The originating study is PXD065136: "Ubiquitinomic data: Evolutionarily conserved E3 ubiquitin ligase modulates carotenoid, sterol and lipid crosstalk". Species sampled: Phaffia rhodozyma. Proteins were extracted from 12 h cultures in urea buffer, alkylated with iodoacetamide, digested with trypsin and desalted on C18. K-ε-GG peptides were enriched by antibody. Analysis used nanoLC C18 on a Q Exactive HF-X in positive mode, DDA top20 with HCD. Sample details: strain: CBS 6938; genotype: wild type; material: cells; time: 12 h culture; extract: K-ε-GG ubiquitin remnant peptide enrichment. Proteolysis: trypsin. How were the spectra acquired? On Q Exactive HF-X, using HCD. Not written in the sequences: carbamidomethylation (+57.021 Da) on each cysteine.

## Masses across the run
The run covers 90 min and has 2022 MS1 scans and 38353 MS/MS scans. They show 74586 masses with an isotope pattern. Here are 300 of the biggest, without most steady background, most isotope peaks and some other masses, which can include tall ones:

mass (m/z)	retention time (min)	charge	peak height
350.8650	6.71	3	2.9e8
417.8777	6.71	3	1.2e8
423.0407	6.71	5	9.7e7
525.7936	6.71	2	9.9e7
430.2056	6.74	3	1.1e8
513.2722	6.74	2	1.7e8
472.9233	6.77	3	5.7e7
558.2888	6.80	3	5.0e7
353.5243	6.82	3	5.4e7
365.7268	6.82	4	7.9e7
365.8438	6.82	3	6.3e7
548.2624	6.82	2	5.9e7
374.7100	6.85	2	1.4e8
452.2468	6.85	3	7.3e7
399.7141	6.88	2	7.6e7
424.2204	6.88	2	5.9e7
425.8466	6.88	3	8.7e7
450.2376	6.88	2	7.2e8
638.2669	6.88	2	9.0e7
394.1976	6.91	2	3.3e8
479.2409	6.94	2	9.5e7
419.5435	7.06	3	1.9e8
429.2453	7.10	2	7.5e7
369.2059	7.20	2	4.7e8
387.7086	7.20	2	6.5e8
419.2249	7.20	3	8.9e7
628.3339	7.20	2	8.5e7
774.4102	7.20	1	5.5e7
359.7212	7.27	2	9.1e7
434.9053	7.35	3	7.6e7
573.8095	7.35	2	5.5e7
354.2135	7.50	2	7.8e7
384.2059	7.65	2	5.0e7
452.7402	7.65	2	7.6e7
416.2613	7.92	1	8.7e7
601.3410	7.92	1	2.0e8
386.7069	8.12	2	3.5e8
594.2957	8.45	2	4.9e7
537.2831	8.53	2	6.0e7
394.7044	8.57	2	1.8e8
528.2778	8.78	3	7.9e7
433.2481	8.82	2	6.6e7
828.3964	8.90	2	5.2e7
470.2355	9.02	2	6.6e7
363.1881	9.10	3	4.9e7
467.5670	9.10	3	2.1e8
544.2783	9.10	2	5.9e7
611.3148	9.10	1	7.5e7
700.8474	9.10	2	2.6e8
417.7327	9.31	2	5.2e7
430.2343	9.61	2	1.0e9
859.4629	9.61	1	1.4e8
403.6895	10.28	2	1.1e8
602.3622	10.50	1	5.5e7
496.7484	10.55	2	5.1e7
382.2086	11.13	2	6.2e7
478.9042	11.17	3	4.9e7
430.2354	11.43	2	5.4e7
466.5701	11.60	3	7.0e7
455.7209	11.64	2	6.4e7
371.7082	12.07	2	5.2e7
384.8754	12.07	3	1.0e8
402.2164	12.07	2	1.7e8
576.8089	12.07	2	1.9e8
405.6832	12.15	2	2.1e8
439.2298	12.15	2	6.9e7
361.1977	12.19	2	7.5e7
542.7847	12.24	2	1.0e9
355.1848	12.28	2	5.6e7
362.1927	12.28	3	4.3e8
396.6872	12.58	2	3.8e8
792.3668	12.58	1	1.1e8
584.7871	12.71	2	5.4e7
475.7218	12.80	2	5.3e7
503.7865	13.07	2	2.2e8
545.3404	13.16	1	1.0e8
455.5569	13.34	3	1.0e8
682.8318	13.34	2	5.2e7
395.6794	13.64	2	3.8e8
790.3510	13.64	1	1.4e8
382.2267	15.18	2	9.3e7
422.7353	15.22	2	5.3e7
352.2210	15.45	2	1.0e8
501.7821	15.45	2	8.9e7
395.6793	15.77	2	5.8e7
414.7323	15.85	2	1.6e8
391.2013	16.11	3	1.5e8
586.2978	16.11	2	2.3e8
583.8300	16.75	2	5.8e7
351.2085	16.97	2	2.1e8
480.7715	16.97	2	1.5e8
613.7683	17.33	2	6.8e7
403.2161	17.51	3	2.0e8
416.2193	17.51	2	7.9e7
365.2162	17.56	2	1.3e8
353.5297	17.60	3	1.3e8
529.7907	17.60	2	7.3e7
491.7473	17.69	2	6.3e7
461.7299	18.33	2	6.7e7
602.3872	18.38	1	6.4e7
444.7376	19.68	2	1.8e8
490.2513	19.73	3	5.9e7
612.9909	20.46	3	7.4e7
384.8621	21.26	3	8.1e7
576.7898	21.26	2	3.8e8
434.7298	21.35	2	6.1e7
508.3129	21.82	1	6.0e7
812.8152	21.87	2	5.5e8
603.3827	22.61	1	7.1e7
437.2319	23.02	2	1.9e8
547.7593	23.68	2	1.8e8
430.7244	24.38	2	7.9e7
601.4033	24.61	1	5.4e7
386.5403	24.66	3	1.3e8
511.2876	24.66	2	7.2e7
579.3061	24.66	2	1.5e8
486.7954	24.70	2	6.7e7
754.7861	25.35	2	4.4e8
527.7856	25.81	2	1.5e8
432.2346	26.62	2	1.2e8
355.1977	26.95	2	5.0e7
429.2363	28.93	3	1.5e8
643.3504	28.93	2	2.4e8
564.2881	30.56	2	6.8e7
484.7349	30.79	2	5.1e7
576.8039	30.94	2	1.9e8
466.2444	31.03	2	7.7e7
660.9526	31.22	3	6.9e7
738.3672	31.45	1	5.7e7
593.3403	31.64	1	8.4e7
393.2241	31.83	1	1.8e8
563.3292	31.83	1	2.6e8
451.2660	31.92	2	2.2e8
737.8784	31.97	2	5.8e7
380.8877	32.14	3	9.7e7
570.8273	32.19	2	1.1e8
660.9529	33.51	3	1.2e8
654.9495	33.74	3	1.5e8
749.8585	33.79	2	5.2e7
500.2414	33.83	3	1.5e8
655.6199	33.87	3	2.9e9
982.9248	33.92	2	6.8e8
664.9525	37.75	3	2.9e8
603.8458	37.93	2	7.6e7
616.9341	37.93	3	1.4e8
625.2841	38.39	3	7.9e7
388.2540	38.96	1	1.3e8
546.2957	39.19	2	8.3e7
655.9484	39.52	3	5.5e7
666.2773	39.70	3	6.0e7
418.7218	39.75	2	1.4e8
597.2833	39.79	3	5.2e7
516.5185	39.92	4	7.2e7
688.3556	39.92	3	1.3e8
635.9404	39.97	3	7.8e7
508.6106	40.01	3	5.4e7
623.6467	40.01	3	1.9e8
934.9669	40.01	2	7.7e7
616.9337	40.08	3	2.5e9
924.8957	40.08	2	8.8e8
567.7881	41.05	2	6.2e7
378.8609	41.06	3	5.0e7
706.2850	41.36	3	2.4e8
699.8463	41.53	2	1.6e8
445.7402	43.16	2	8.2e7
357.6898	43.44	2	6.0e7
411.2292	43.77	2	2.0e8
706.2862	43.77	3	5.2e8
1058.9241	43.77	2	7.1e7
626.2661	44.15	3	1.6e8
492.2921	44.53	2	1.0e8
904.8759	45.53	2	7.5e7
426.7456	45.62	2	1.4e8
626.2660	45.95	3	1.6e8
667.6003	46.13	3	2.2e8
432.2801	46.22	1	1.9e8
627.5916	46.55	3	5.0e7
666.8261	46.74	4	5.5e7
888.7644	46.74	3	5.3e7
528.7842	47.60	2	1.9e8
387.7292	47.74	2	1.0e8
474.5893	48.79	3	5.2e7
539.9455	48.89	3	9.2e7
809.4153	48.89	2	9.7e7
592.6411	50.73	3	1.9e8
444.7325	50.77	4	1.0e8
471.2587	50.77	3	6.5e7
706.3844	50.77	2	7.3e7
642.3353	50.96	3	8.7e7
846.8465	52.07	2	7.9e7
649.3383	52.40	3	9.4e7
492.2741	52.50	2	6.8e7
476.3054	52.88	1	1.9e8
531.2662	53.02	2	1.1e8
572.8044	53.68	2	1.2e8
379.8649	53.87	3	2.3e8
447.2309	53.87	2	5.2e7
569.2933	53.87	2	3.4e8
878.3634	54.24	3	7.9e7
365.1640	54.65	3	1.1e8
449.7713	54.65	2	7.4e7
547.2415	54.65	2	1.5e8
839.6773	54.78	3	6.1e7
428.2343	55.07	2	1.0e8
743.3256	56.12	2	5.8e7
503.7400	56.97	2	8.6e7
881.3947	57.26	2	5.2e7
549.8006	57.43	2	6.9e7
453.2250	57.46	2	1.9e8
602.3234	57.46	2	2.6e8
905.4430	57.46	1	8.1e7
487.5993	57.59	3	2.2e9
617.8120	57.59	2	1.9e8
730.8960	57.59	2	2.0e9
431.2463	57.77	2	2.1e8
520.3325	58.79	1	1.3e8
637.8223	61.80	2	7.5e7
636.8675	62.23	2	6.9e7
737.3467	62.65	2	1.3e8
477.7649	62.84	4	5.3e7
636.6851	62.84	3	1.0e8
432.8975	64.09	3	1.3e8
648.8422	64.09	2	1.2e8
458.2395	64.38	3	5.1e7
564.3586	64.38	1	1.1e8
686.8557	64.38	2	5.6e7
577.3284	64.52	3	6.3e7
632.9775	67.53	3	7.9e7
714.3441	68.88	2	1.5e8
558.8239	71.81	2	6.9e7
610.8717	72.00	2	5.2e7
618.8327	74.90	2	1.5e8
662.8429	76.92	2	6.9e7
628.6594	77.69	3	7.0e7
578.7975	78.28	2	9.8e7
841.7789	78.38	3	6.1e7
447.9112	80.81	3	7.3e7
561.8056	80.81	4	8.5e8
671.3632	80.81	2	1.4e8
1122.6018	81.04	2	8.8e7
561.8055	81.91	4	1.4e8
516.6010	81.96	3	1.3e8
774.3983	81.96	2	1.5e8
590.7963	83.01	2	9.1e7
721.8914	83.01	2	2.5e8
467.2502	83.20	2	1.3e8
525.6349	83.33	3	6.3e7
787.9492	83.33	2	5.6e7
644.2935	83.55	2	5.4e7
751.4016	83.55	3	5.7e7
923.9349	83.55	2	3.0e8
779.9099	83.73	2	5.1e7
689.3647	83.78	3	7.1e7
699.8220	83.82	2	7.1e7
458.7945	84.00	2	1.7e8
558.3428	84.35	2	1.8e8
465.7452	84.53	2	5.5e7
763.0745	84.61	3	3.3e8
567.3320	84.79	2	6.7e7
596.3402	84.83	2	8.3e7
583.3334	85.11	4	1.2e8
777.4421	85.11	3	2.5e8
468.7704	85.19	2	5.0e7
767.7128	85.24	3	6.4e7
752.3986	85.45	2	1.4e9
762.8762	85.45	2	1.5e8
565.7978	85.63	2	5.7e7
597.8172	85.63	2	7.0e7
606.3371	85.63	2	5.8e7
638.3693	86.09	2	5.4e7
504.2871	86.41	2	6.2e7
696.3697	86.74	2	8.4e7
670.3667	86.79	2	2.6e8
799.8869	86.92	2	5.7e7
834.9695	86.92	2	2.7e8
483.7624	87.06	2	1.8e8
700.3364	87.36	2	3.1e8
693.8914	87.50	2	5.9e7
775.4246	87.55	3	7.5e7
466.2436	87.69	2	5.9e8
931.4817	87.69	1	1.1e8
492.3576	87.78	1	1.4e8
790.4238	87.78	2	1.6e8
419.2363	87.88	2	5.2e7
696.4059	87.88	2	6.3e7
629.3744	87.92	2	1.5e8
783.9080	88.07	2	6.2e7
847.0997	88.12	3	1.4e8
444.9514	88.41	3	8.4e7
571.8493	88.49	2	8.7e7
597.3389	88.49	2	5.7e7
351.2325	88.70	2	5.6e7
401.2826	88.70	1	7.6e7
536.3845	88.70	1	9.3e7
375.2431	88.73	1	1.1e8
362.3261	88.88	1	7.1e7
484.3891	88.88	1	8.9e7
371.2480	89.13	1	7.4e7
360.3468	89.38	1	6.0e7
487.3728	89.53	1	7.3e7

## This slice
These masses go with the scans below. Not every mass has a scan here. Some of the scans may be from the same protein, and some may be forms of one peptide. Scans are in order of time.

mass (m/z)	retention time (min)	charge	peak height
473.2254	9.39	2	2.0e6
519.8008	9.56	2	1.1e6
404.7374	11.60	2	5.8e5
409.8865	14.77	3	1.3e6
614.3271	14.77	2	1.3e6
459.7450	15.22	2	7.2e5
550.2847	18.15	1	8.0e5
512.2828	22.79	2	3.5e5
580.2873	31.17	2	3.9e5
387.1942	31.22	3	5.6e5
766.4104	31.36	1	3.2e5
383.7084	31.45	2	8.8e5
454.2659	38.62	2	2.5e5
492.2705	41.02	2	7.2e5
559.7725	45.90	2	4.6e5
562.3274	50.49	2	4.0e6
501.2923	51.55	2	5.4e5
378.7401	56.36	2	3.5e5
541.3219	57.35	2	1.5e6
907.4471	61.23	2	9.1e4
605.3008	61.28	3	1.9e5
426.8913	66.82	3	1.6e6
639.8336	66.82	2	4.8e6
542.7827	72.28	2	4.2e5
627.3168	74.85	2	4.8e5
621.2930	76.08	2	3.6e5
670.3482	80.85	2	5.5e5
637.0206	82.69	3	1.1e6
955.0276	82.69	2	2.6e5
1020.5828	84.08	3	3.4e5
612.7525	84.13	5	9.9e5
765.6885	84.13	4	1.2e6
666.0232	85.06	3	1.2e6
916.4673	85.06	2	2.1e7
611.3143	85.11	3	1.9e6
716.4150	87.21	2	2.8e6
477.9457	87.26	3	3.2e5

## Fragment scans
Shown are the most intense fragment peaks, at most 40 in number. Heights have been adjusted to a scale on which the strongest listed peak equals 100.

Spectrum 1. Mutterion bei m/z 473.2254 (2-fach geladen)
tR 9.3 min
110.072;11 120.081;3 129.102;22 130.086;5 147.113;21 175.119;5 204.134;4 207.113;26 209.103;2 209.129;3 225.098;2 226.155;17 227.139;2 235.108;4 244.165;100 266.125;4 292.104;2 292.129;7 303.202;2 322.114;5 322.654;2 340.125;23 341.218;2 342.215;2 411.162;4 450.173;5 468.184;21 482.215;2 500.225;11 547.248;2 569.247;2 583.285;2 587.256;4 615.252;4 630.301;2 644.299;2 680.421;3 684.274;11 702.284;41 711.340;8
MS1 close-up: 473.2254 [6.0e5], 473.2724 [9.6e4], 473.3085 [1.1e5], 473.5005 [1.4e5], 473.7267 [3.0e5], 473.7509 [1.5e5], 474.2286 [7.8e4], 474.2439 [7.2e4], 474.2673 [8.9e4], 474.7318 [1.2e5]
Ions assigned: 147.113: y1; 244.165: y2; 583.285: y5; 711.340: y7; 235.108: b2; 292.129: b3; 500.225: b5; 587.256: b6; 702.284: b7; 129.102: y1-H2O; 130.086: y1-NH3; 226.155: y2-H2O; 227.139: y2-NH3; 482.215: b5-H2O; 569.247: b6-H2O; 684.274: b7-H2O; 207.113: a2; 209.103: internal AH; 225.098: internal HS; 266.125: internal GAH; 322.114: internal HSD-H2O; 340.125: internal HSD; 411.162: internal AHSD; 110.072: Imm-H; 120.081: Imm-F
ID: SFGAHSDPK (confident)
From: Small ribosomal subunit protein mS23 (A0A0F7SF42, Phaffia rhodozyma)

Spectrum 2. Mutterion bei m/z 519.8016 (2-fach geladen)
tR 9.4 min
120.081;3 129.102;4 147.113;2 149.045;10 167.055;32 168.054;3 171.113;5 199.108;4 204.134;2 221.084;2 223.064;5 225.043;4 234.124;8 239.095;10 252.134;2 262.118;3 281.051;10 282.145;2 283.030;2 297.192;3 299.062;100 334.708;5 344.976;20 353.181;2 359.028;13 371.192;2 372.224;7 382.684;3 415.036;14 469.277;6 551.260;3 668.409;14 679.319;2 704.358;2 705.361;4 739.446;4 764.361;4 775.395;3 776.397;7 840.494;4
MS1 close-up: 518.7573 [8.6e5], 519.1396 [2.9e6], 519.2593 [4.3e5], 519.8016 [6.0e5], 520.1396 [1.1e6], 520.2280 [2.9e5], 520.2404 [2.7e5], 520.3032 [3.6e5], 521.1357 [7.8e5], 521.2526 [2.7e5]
Ions assigned: 147.113: y1; 204.134: y2; 372.224: y4; 668.409: y7; 334.708: y7^2; 739.446: y8; 840.494: y9; 469.277: y10^2; 199.108: b2; 371.192: b4; 129.102: y1-H2O; 282.145: b3-H2O; 353.181: b4-H2O; 171.113: a2
ID: TPTAPAKPAGK (confident)
From: Uncharacterized protein (A0A0F7SWK6, Phaffia rhodozyma)

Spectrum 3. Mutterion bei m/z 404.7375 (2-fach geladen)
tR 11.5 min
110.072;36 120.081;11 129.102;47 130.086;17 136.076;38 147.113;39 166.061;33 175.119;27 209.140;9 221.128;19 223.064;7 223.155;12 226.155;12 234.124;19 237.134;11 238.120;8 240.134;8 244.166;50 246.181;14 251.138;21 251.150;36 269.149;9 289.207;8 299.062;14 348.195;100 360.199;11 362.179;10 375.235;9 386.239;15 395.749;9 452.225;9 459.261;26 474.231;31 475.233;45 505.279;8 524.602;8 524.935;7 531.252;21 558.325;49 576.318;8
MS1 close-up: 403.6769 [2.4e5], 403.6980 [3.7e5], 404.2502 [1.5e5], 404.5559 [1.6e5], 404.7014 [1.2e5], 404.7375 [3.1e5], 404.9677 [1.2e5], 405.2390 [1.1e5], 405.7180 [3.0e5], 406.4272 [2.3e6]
Ions assigned: none made
ID: unassigned

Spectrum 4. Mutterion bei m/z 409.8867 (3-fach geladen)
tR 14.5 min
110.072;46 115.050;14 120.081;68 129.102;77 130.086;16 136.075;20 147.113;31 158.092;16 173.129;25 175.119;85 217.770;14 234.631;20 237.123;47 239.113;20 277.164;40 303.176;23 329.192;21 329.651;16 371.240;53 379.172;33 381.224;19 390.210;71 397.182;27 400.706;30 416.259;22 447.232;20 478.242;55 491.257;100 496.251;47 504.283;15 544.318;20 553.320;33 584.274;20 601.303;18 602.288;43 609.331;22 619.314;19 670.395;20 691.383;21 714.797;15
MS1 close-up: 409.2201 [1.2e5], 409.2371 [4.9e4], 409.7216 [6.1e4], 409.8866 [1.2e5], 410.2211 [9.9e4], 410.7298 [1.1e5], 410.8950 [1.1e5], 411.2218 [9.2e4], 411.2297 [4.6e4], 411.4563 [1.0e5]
Ions assigned: 175.119: y1; 303.176: y2; 390.210: y3; 491.257: y4; 619.314: y5; 397.182: b4; 496.251: b5; 609.331: b6; 158.092: y1-NH3; 237.123: y4-H2O^2; 601.303: y5-H2O; 602.288: y5-NH3; 379.172: b4-H2O; 478.242: b5-H2O; 239.113: internal HT; 110.072: Imm-H
ID: SAHTVLQTSQR (confident)
From: Small ribosomal subunit protein mS23 (A0A0F7SF42, Phaffia rhodozyma)

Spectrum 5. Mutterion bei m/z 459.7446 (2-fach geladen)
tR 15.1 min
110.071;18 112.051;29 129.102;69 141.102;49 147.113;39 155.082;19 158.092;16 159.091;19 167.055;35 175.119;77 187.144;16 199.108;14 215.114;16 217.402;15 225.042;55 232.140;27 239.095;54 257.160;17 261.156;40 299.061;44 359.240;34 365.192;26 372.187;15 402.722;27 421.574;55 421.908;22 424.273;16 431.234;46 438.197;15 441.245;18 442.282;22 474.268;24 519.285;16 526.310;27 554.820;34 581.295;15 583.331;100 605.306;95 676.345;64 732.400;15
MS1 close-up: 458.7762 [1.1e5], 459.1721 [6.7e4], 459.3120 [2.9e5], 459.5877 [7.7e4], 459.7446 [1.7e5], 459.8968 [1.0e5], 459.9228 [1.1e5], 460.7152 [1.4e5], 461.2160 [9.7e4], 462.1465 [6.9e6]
Ions assigned: 175.119: y1; 359.240: y3; 474.268: y4; 605.306: y5; 676.345: y6; 158.092: y1-NH3
ID: K[GG]AMDIAR (confident)
From: Translocase of outer mitochondrial membrane complex, subunit TOM70/TOM72 (A0A0F7SFU9, Phaffia rhodozyma)

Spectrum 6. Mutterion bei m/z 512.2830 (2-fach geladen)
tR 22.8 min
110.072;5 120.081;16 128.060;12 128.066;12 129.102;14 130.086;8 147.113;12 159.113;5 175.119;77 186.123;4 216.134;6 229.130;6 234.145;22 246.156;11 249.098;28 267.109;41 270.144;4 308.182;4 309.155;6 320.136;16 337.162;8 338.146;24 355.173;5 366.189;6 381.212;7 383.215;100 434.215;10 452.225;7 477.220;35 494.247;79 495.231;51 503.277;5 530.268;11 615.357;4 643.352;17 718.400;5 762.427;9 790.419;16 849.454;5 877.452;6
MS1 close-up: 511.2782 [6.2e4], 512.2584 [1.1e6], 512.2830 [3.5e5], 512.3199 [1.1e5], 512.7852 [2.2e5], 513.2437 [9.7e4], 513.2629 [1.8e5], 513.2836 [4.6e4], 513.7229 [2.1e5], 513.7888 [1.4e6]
Ions assigned: 147.113: y1; 234.145: y2; 381.212: y3; 530.268: b5; 643.352: b6; 790.419: b7; 877.452: b8; 129.102: y1-H2O; 130.086: y1-NH3; 216.134: y2-H2O; 615.357: a6; 762.427: a7; 849.454: a8; 503.277: parent-H2O^2; 120.081: Imm-F
ID: TRGNTLFSK (confident)
From: Translocase of outer mitochondrial membrane complex, subunit TOM70/TOM72 (A0A0F7SFU9, Phaffia rhodozyma)

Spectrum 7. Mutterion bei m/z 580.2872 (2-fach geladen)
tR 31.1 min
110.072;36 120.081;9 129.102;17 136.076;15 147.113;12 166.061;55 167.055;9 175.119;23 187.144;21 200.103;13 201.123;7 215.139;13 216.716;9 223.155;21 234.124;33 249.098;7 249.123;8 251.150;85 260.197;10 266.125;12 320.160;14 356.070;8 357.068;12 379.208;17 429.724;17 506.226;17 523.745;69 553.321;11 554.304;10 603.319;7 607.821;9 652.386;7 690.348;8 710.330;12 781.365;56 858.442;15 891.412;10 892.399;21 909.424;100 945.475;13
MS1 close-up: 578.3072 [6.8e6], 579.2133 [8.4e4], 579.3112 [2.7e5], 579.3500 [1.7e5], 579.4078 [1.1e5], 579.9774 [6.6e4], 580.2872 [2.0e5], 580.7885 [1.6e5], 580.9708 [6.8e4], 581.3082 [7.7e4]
Ions assigned: 175.119: y1; 710.330: y5; 781.365: y6; 909.424: y7; 523.745: y8^2; 251.150: b2; 379.208: b3; 891.412: y7-H2O; 892.399: y7-NH3; 223.155: a2; 200.103: internal QA; 266.125: internal HQ; 110.072: Imm-H; 120.081: Imm-F
ID: IHQAQEMFR (confident)
From: Translocase of outer mitochondrial membrane complex, subunit TOM70/TOM72 (A0A0F7SFU9, Phaffia rhodozyma)

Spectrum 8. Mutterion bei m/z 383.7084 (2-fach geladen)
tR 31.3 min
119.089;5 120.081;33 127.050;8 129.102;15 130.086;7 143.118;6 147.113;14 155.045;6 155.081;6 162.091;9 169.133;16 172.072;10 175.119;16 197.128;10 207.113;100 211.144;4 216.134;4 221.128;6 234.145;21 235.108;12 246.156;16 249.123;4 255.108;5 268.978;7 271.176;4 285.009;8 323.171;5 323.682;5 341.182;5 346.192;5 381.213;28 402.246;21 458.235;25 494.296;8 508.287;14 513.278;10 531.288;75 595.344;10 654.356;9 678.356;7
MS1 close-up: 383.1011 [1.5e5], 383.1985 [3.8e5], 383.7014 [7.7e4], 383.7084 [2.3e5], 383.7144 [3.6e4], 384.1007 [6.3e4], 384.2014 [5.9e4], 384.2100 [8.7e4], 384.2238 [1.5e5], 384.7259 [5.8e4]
Relative to scan 6, the neutral mass is about 257.15 Da lighter. Recurring here: that scan's y1, y2 and y3.
Ions assigned: 147.113: y1; 234.145: y2; 381.213: y3; 494.296: y4; 595.344: y5; 172.072: b2; 129.102: y1-H2O; 130.086: y1-NH3; 216.134: y2-H2O; 346.192: y6-H2O^2; 155.045: b2-NH3; 255.108: b3-H2O; 120.081: Imm-F
ID: GNTLFSK (confident)
From: Translocase of outer mitochondrial membrane complex, subunit TOM70/TOM72 (A0A0F7SFU9, Phaffia rhodozyma)

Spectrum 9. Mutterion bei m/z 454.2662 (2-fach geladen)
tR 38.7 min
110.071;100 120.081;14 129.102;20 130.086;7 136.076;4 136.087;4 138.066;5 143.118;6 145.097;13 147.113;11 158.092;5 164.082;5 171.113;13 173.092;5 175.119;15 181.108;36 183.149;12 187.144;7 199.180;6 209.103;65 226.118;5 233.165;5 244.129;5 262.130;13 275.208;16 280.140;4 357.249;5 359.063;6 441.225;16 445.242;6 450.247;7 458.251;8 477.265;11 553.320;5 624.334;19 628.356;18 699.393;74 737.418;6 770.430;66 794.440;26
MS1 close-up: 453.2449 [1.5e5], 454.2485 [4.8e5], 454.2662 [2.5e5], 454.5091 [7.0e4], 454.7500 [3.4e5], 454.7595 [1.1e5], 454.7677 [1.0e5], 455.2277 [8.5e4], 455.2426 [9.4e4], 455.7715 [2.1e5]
Ions assigned: 147.113: y1; 275.208: y2; 477.265: y4; 624.334: y5; 737.418: y6; 794.440: y7; 171.113: b2; 129.102: y1-H2O; 130.086: y1-NH3; 143.118: a2; 120.081: Imm-F
ID: LGLFSDKK (confident)
From: Saccharopine dehydrogenase (A0A0F7SZ29, Phaffia rhodozyma)
Apparently also in the isolation window: HAAGLPWR, charge 2, m/z 454.25; its peaks: 175.119: y1; 209.103: b2; 280.140: b3; 450.247: b5; 458.251: y3; 628.356: y5; 699.393: y6; 770.430: y7

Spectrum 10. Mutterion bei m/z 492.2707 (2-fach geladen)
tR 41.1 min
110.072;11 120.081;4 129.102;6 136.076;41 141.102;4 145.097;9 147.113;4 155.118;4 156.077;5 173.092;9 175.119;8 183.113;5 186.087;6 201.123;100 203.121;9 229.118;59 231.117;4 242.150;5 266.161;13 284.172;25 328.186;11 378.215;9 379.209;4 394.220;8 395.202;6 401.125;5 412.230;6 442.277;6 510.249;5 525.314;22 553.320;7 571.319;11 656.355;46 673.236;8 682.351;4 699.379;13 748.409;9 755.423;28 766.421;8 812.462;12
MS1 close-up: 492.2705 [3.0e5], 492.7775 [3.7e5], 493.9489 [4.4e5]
Ions assigned: 147.113: y1; 284.172: y2; 412.230: y3; 525.314: y4; 656.355: y5; 755.423: y6; 378.215: y6^2; 229.118: b2; 328.186: b3; 129.102: y1-H2O; 266.161: y2-H2O; 394.220: y3-H2O; 395.202: y3-NH3; 201.123: a2; 203.121: internal VM-CO; 231.117: internal VM; 242.150: internal LQ; 379.209: internal LQH; 510.249: internal MLQH; 110.072: Imm-H
ID: DLVMLQHK (confident)
From: Saccharopine dehydrogenase (A0A0F7SZ29, Phaffia rhodozyma)

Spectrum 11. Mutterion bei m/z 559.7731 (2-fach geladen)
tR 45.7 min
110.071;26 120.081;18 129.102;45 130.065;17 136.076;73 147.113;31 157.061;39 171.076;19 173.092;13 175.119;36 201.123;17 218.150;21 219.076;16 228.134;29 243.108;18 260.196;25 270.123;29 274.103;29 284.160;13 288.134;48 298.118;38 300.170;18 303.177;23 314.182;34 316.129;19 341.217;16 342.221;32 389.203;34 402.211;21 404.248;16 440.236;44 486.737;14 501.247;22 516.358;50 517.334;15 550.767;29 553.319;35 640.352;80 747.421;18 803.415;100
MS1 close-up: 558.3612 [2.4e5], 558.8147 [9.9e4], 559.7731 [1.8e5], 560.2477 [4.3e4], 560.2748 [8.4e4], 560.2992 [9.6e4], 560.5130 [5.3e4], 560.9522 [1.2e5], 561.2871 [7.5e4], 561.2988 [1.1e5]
Ions assigned: 175.119: y1; 303.177: y2; 440.236: y3; 553.319: y4; 640.352: y5; 803.415: y6; 402.211: y6^2; 316.129: b2; 486.737: y7-NH3^2; 298.118: b2-H2O; 288.134: a2; 550.767: parent-H2O^2; 201.123: internal SL; 501.247: internal YSLH; 110.071: Imm-H; 136.076: Imm-Y
ID: EWYSLHQR (confident)
From: Small ribosomal subunit protein mS23 (A0A0F7SF42, Phaffia rhodozyma)

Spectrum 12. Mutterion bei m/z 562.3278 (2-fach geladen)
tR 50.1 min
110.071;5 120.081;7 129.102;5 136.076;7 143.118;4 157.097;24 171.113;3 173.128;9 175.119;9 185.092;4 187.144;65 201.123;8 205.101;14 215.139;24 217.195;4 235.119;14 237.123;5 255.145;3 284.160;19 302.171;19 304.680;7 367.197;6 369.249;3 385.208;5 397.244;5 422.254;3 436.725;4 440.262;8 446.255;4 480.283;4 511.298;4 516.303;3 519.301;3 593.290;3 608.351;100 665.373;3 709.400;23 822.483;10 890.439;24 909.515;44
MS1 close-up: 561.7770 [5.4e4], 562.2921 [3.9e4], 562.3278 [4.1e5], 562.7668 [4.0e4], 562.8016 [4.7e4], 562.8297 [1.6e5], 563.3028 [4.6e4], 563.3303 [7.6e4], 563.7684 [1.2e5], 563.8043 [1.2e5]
Ions assigned: 175.119: y1; 440.262: y4; 511.298: y5; 608.351: y6; 304.680: y6^2; 709.400: y7; 822.483: y8; 909.515: y9; 215.139: b2; 302.171: b3; 516.303: b5; 255.145: y2-NH3; 422.254: y4-H2O; 446.255: y9-H2O^2; 284.160: b3-H2O; 397.244: b4-H2O; 187.144: a2; 173.128: internal LS-CO; 201.123: internal LS; 367.197: internal TPAP
ID: TLSLTPAPAPR (confident)
From: Uncharacterized protein (A0A0F7SWK6, Phaffia rhodozyma)

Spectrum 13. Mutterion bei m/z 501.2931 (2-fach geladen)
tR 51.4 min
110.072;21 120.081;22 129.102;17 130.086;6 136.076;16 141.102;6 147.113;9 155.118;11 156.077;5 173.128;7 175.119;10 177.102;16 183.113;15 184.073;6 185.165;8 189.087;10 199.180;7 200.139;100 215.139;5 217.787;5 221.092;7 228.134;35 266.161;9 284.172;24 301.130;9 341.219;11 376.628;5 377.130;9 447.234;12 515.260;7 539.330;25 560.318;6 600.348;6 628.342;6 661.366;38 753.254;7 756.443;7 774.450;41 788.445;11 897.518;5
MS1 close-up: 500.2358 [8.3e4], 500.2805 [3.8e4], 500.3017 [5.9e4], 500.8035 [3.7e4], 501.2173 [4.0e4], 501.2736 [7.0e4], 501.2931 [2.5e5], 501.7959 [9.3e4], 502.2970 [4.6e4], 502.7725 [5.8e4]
Ions assigned: 147.113: y1; 284.172: y2; 447.234: y3; 560.318: y4; 661.366: y5; 774.450: y6; 228.134: b2; 341.219: b3; 129.102: y1-H2O; 130.086: y1-NH3; 266.161: y2-H2O; 756.443: y6-H2O; 200.139: a2; 215.139: internal IT; 301.130: internal YH; 515.260: internal TLYH; 110.072: Imm-H; 136.076: Imm-Y
ID: NLITLYHK (confident)
From: BLUF domain (A0A0F7SP70, Phaffia rhodozyma)

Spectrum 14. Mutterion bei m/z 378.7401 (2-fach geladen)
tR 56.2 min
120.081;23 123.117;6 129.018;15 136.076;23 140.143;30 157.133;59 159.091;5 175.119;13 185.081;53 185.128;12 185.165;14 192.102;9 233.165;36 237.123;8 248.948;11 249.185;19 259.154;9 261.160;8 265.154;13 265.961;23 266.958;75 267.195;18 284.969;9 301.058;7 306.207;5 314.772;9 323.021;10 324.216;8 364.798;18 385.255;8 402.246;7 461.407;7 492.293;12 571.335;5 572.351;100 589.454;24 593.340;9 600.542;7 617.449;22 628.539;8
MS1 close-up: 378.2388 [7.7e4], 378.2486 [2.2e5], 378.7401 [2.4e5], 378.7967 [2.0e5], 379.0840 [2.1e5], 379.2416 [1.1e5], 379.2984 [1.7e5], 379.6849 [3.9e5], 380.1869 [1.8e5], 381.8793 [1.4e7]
Ions assigned: 175.119: y1; 402.246: y3; 572.351: y5; 185.128: b2; 157.133: a2
ID: ALGLNLR (leaning)
From: Translocase of outer mitochondrial membrane complex, subunit TOM70/TOM72 (A0A0F7SFU9, Phaffia rhodozyma), if the peptide is right

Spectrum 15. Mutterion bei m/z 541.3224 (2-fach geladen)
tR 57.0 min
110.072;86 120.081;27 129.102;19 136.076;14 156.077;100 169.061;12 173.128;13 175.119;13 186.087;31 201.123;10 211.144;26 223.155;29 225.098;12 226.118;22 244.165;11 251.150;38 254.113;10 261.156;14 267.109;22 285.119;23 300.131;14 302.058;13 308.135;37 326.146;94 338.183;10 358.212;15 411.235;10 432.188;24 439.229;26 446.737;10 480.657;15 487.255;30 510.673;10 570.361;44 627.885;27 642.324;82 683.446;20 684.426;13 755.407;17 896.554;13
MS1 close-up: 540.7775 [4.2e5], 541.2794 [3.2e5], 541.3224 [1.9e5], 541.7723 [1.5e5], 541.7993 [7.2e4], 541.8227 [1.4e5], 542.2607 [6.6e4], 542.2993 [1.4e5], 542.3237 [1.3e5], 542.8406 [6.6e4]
Ions assigned: 261.156: y2; 570.361: y5; 683.446: y6; 896.554: y8; 186.087: b2; 300.131: b3; 129.102: y1-H2O; 169.061: b2-NH3
ID: GQNVLPLVNK (fairly confident)
From: Translocase of outer mitochondrial membrane complex, subunit TOM70/TOM72 (A0A0F7SFU9, Phaffia rhodozyma)

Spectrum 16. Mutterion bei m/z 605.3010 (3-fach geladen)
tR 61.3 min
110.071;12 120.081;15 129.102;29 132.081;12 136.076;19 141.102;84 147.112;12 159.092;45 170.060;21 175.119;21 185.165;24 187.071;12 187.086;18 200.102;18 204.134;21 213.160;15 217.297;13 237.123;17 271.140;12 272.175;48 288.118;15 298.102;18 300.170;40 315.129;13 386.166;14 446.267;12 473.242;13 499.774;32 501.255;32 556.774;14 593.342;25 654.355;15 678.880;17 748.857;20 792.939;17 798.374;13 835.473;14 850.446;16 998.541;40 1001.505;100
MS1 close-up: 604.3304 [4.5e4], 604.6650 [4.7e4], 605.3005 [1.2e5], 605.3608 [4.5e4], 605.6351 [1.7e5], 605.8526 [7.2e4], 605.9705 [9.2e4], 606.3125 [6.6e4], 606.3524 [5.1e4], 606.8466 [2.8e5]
Ions assigned: 147.112: y1; 204.134: y2; 654.355: y6; 1001.505: y9; 501.255: y9^2; 300.170: b2; 129.102: y1-H2O; 556.774: y10-NH3^2; 748.857: y14-H2O^2; 272.175: a2; 187.071: internal AD; 200.102: internal QA; 315.129: internal QAD; 386.166: internal QADA; 110.071: Imm-H; 136.076: Imm-Y; 159.092: Imm-W
ID: IWQADAQPSYHALEGK (fairly confident)
From: Small ribosomal subunit protein mS23 (A0A0F7SF42, Phaffia rhodozyma)

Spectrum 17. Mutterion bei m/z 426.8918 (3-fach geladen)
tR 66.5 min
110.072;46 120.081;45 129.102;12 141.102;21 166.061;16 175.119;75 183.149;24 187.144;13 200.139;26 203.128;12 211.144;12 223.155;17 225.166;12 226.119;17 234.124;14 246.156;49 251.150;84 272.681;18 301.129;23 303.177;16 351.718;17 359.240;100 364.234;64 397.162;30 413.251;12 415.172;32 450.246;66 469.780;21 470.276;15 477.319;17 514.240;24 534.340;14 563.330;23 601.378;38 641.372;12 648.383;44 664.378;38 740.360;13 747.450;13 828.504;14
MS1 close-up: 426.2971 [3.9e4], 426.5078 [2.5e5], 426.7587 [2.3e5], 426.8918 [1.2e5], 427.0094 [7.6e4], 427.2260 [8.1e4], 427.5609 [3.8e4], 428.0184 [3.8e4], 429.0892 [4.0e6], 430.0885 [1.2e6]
Ions assigned: 175.119: y1; 303.177: y2; 450.246: y3; 563.330: y4; 664.378: y5; 301.129: b2; 415.172: b3; 514.240: b4; 397.162: b3-H2O; 110.072: Imm-H; 120.081: Imm-F
ID: HYNVTTLFQR (confident)
From: BLUF domain (A0A0F7SP70, Phaffia rhodozyma)

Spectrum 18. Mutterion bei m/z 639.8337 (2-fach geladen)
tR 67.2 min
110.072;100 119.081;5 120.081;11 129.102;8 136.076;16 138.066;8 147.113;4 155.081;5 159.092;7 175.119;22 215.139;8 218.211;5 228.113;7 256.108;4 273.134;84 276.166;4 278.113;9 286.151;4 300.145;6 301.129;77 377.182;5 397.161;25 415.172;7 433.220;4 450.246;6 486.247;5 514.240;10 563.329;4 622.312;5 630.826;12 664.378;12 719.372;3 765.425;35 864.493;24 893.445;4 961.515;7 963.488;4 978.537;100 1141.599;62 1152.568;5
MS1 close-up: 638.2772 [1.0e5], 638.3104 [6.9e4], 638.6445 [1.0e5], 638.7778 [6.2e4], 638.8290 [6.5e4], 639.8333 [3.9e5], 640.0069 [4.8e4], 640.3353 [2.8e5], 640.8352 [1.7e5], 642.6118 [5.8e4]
Same neutral mass as scan 17, in a different charge state. Recurring here: scan 17's b2, b3, b4, y1, y3, y4 and y5.
Ions assigned: 175.119: y1; 450.246: y3; 563.329: y4; 664.378: y5; 765.425: y6; 864.493: y7; 978.537: y8; 1141.599: y9; 301.129: b2; 415.172: b3; 514.240: b4; 286.151: y2-NH3; 433.220: y3-NH3; 961.515: y8-NH3; 397.161: b3-H2O; 273.134: a2; 486.247: a4; 630.826: parent-H2O^2; 215.139: internal TL; 278.113: internal YN; 377.182: internal YNV; 110.072: Imm-H; 120.081: Imm-F; 136.076: Imm-Y
ID: HYNVTTLFQR (confident)
From: BLUF domain (A0A0F7SP70, Phaffia rhodozyma)

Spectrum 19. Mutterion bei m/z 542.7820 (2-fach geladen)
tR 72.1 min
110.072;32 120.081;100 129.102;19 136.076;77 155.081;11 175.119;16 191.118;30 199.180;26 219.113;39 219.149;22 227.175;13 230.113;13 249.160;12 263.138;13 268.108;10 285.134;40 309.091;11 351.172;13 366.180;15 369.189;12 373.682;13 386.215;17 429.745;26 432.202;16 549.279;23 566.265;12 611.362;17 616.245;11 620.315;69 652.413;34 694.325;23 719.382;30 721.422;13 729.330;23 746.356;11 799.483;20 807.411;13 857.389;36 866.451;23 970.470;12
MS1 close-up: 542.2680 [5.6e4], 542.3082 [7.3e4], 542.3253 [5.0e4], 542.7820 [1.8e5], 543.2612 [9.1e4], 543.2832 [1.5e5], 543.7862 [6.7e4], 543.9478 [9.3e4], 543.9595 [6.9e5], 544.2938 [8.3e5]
Ions assigned: 175.119: y1; 386.215: y3; 549.279: y4; 620.315: y5; 719.382: y6; 866.451: y7; 219.113: b2; 366.180: b3; 369.189: y3-NH3; 191.118: a2; 120.081: Imm-F; 136.076: Imm-Y
ID: FAFVAYPNR (confident)
From: Saccharopine dehydrogenase (A0A0F7SZ29, Phaffia rhodozyma)

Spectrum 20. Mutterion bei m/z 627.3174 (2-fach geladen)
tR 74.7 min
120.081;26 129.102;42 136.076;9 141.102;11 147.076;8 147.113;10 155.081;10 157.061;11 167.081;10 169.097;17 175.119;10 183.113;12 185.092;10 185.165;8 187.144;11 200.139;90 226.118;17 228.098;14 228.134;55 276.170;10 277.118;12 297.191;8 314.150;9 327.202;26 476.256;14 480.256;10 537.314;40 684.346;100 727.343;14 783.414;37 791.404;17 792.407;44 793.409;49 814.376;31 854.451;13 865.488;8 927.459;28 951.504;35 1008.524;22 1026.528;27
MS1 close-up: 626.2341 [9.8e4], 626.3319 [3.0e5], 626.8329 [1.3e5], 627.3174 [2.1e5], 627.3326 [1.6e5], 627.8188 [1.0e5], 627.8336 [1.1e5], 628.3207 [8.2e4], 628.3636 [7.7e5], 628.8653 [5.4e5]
Ions assigned: 175.119: y1; 480.256: y4; 684.346: y6; 783.414: y7; 854.451: y8; 951.504: y9; 476.256: y9^2; 1008.524: y10; 157.061: b2-H2O; 228.098: b3-H2O; 147.076: a2; 226.118: internal AGP; 228.134: internal AVG; 120.081: Imm-F
ID: SSAGPAVGFFTGR (confident)
From: Uncharacterized protein (A0A0F7SWK6, Phaffia rhodozyma)

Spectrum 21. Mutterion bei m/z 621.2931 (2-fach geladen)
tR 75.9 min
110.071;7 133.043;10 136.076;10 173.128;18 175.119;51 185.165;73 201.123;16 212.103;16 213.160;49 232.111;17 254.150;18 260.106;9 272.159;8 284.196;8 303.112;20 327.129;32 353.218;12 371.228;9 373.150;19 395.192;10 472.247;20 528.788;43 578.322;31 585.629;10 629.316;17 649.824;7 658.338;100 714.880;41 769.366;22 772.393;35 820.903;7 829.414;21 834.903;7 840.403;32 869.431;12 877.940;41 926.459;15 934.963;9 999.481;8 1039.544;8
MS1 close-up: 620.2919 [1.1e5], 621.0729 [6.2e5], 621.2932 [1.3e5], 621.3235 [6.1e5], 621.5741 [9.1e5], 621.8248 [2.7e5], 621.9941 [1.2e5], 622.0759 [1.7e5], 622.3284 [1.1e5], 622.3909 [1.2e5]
Ions assigned: 175.119: y1; 769.366: y7; 840.403: y8; 303.112: b3
ID: MGNVASAMASFR (fairly confident)
From: Translocase of outer mitochondrial membrane complex, subunit TOM70/TOM72 (A0A0F7SFU9, Phaffia rhodozyma)

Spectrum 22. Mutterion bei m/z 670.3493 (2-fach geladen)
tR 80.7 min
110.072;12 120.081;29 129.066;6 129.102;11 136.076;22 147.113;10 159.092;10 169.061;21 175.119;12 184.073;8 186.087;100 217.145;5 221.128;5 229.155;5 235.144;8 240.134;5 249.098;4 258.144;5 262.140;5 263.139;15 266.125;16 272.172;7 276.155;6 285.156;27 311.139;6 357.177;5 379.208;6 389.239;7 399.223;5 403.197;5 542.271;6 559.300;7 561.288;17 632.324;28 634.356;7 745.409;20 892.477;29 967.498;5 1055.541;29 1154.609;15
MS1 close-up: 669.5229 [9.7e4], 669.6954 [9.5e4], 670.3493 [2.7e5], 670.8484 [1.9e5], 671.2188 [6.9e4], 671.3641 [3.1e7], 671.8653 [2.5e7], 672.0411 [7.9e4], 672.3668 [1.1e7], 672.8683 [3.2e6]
Ions assigned: 147.113: y1; 276.155: y2; 389.239: y3; 561.288: y5; 632.324: y6; 745.409: y7; 892.477: y8; 1055.541: y9; 1154.609: y10; 186.087: b2; 285.156: b3; 129.102: y1-H2O; 258.144: y2-H2O; 169.061: b2-NH3; 129.066: internal AG; 235.144: internal VY-CO; 263.139: internal VY; 311.139: internal YF; 357.177: internal IAGD; 120.081: Imm-F; 136.076: Imm-Y
ID: GQVYFIAGDLEK (confident)
From: Translocase of outer mitochondrial membrane complex, subunit TOM70/TOM72 (A0A0F7SFU9, Phaffia rhodozyma)

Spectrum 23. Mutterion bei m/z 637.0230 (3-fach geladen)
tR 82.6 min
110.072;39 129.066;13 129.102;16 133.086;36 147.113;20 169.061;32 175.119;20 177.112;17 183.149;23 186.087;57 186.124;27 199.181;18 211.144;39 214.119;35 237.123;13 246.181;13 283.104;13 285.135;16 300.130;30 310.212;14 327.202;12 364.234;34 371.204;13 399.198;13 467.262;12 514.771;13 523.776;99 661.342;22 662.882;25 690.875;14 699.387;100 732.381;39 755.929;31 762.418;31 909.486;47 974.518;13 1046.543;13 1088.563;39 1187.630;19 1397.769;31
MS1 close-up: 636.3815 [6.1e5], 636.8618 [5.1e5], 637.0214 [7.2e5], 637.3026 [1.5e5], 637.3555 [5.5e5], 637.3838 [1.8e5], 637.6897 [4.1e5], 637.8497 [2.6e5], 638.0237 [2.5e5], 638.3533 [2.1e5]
Against scan 15, this peptide measures about 827.42 Da heavier. The peaks in common include scan 15's b2 and b3. Shifted by that mass: scan 15's y2 to 1088.563 (y8 here), y5 to 1397.769 (y11 here).
Ions assigned: 175.119: y1; 661.342: y5; 732.381: y6; 974.518: y7; 1088.563: y8; 1187.630: y9; 1397.769: y11; 699.387: y11^2; 755.929: y12^2; 186.087: b2; 300.130: b3; 399.198: b4; 690.875: y11-NH3^2; 169.061: b2-NH3; 283.104: b3-NH3; 371.204: a4; 183.149: internal LP-CO; 186.124: internal NV-CO; 211.144: internal LP; 214.119: internal NV; 310.212: internal VLP; 327.202: internal NVL
ID: GQNVLPLVNK[GG]ANCVLR (fairly confident)
From: Translocase of outer mitochondrial membrane complex, subunit TOM70/TOM72 (A0A0F7SFU9, Phaffia rhodozyma)

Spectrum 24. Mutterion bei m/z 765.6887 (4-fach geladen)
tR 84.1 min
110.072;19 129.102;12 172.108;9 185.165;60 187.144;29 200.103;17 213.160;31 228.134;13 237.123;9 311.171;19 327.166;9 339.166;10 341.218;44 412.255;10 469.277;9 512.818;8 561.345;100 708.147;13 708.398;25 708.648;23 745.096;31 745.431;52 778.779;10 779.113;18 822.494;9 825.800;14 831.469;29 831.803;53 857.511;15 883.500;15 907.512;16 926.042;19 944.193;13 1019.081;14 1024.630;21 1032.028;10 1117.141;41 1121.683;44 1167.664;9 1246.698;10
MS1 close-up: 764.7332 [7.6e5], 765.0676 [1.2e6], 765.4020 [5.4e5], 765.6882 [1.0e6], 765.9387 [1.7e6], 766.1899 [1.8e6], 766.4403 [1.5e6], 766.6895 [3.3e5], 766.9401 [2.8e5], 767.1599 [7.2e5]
Ions assigned: 1024.630: y9; 512.818: y9^2; 1121.683: y10; 561.345: y10^2; 857.511: y16^2; 926.042: y17^2; 1019.081: y18^2; 1117.141: y20^2; 745.096: y20^3; 1167.664: y21^2; 778.779: y21^3; 1246.698: y23^2; 831.469: y23^3; 883.500: y25^3; 213.160: b2; 341.218: b3; 412.255: b4; 469.277: b5; 129.102: y1-H2O; 708.398: b8-H2O; 185.165: a2; 172.108: internal QA-CO; 200.103: internal QA; 228.134: internal VQ; 110.072: Imm-H; 745.431: y20^3 13C; 779.113: y21^3 13C; 831.803: y23^3 13C
ID: LVQAGVGTTPVWHAALLSHPPAPIRPVFK (fairly confident)
From: Small ribosomal subunit protein mS23 (A0A0F7SF42, Phaffia rhodozyma)

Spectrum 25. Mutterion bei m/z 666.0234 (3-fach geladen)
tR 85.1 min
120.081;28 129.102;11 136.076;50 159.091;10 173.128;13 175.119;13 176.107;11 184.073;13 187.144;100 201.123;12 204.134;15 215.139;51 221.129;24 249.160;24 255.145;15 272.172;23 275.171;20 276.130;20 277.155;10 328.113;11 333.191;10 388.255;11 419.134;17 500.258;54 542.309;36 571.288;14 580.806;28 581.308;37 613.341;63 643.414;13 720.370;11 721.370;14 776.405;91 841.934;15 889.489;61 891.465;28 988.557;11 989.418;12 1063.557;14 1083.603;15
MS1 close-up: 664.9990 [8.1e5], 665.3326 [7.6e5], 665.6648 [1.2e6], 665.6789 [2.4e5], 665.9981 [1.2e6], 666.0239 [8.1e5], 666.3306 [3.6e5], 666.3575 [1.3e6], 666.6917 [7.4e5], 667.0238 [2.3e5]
Ions assigned: 204.134: y2; 275.171: y3; 388.255: y4; 891.465: y8; 841.934: y16^2; 215.139: b2; 129.102: y1-H2O; 187.144: a2; 159.091: Imm-W
ID: TLVNEALGHGLTESWIAGK (fairly confident)
From: Translocase of outer mitochondrial membrane complex, subunit TOM70/TOM72 (A0A0F7SFU9, Phaffia rhodozyma)

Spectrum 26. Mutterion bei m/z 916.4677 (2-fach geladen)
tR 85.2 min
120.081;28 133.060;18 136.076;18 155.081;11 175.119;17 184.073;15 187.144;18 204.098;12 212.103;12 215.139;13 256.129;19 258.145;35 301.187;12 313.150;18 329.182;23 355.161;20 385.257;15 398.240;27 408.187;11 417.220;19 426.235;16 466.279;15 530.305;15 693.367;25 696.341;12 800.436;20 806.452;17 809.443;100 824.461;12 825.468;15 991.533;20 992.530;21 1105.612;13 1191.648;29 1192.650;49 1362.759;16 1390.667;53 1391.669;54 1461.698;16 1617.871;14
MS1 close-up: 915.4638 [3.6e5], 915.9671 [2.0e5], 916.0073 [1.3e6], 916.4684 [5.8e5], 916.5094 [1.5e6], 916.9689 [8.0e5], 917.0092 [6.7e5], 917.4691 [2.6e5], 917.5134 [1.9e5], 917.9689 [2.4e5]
Ions assigned: 175.119: y1; 385.257: y3; 1390.667: y11; 1461.698: y12; 258.145: b3; 136.076: Imm-Y; 1391.669: y11 13C
ID: TGVIAPYDEELCVPLR (fairly confident)
From: Saccharopine dehydrogenase (A0A0F7SZ29, Phaffia rhodozyma)

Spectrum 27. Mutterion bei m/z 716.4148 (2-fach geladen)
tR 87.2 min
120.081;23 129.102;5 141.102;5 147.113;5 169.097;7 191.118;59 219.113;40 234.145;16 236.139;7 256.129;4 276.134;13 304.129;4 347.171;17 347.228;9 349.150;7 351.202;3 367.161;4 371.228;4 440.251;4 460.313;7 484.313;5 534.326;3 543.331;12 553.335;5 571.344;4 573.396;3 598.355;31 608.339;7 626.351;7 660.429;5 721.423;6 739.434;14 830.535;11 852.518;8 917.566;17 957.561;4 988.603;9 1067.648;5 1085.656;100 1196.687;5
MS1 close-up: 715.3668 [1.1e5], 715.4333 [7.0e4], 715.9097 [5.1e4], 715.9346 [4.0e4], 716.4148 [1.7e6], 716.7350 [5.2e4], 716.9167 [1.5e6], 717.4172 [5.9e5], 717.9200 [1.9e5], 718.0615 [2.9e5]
Ions assigned: 147.113: y1; 234.145: y2; 347.228: y3; 460.313: y4; 573.396: y5; 660.429: y6; 830.535: y8; 917.566: y9; 988.603: y10; 1085.656: y11; 543.331: y11^2; 219.113: b2; 347.171: b3; 129.102: y1-H2O; 1067.648: y11-H2O; 534.326: y11-H2O^2; 1196.687: y12-NH3; 598.355: y12-H2O^2; 191.118: a2; 141.102: internal PA-CO; 169.097: internal PA; 256.129: internal PAS; 276.134: internal FQ; 371.228: internal LGSL; 120.081: Imm-F
ID: AFQPASLGSLLISK (confident)
From: Saccharopine dehydrogenase (A0A0F7SZ29, Phaffia rhodozyma)

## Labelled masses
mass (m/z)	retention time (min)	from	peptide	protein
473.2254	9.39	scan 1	SFGAHSDPK	Small ribosomal subunit protein mS23 (A0A0F7SF42)
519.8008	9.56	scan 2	TPTAPAKPAGK	Uncharacterized protein (A0A0F7SWK6)
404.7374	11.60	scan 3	unassigned	-
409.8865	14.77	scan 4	SAHTVLQTSQR	Small ribosomal subunit protein mS23 (A0A0F7SF42)
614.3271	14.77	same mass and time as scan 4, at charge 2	SAHTVLQTSQR	Small ribosomal subunit protein mS23 (A0A0F7SF42)
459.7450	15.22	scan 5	K[GG]AMDIAR	Translocase of outer mitochondrial membrane complex, subunit TOM70/TOM72 (A0A0F7SFU9)
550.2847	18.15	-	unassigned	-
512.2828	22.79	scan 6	TRGNTLFSK	Translocase of outer mitochondrial membrane complex, subunit TOM70/TOM72 (A0A0F7SFU9)
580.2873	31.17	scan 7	IHQAQEMFR	Translocase of outer mitochondrial membrane complex, subunit TOM70/TOM72 (A0A0F7SFU9)
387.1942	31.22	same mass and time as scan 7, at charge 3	IHQAQEMFR	Translocase of outer mitochondrial membrane complex, subunit TOM70/TOM72 (A0A0F7SFU9)
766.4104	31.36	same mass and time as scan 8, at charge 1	GNTLFSK	Translocase of outer mitochondrial membrane complex, subunit TOM70/TOM72 (A0A0F7SFU9)
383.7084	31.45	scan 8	GNTLFSK	Translocase of outer mitochondrial membrane complex, subunit TOM70/TOM72 (A0A0F7SFU9)
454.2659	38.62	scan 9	LGLFSDKK	Saccharopine dehydrogenase (A0A0F7SZ29)
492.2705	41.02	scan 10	DLVMLQHK	Saccharopine dehydrogenase (A0A0F7SZ29)
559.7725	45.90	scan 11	EWYSLHQR	Small ribosomal subunit protein mS23 (A0A0F7SF42)
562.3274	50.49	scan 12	TLSLTPAPAPR	Uncharacterized protein (A0A0F7SWK6)
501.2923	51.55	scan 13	NLITLYHK	BLUF domain (A0A0F7SP70)
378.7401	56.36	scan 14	ALGLNLR (uncertain)	Translocase of outer mitochondrial membrane complex, subunit TOM70/TOM72 (A0A0F7SFU9), if the peptide is right
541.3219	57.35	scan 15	GQNVLPLVNK	Translocase of outer mitochondrial membrane complex, subunit TOM70/TOM72 (A0A0F7SFU9)
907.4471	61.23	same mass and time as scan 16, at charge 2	IWQADAQPSYHALEGK	Small ribosomal subunit protein mS23 (A0A0F7SF42)
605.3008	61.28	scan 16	IWQADAQPSYHALEGK	Small ribosomal subunit protein mS23 (A0A0F7SF42)
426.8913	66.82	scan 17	HYNVTTLFQR	BLUF domain (A0A0F7SP70)
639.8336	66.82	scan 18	HYNVTTLFQR	BLUF domain (A0A0F7SP70)
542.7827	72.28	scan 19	FAFVAYPNR	Saccharopine dehydrogenase (A0A0F7SZ29)
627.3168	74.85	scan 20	SSAGPAVGFFTGR	Uncharacterized protein (A0A0F7SWK6)
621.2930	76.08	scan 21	MGNVASAMASFR	Translocase of outer mitochondrial membrane complex, subunit TOM70/TOM72 (A0A0F7SFU9)
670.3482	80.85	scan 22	GQVYFIAGDLEK	Translocase of outer mitochondrial membrane complex, subunit TOM70/TOM72 (A0A0F7SFU9)
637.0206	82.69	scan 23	GQNVLPLVNK[GG]ANCVLR	Translocase of outer mitochondrial membrane complex, subunit TOM70/TOM72 (A0A0F7SFU9)
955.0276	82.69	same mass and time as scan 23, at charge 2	GQNVLPLVNK[GG]ANCVLR	Translocase of outer mitochondrial membrane complex, subunit TOM70/TOM72 (A0A0F7SFU9)
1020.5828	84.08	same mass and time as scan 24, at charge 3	LVQAGVGTTPVWHAALLSHPPAPIRPVFK	Small ribosomal subunit protein mS23 (A0A0F7SF42)
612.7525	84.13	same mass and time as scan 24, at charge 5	LVQAGVGTTPVWHAALLSHPPAPIRPVFK	Small ribosomal subunit protein mS23 (A0A0F7SF42)
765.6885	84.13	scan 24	LVQAGVGTTPVWHAALLSHPPAPIRPVFK	Small ribosomal subunit protein mS23 (A0A0F7SF42)
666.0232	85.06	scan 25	TLVNEALGHGLTESWIAGK	Translocase of outer mitochondrial membrane complex, subunit TOM70/TOM72 (A0A0F7SFU9)
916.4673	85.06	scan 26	TGVIAPYDEELCVPLR	Saccharopine dehydrogenase (A0A0F7SZ29)
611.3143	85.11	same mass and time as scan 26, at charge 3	TGVIAPYDEELCVPLR	Saccharopine dehydrogenase (A0A0F7SZ29)
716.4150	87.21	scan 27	AFQPASLGSLLISK	Saccharopine dehydrogenase (A0A0F7SZ29)
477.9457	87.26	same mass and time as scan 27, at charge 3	AFQPASLGSLLISK	Saccharopine dehydrogenase (A0A0F7SZ29)

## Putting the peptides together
- Scans 1, 4, 11, 16 and 24: 5 peptides of Small ribosomal subunit protein mS23 (A0A0F7SF42, Phaffia rhodozyma). These scans cover residues 5-44, 91-98, 153-161 and 195-210 of its 265 residues.
- Scans 2, 12 and 20: 3 peptides of Uncharacterized protein (A0A0F7SWK6, Phaffia rhodozyma). These scans cover residues 4-14, 199-209 and 271-283 of its 286 residues.
- Scans 5, 6, 7, 8, 15, 21, 22, 23 and 25: 9 peptides of Translocase of outer mitochondrial membrane complex, subunit TOM70/TOM72 (A0A0F7SFU9, Phaffia rhodozyma). These scans cover residues 168-176, 356-374, 450-461, 490-501, 547-562 and 601-616 of its 660 residues. Scan 14 may belong here too.
- Scans 9, 10, 19, 26 and 27: 5 peptides of Saccharopine dehydrogenase (A0A0F7SZ29, Phaffia rhodozyma). These scans cover residues 526-534, 618-631, 635-642, 669-676 and 728-743 of its 758 residues.
- Scans 13, 17 and 18: 2 peptides of BLUF domain (A0A0F7SP70, Phaffia rhodozyma). These scans cover residues 77-86 and 154-161 of its 166 residues.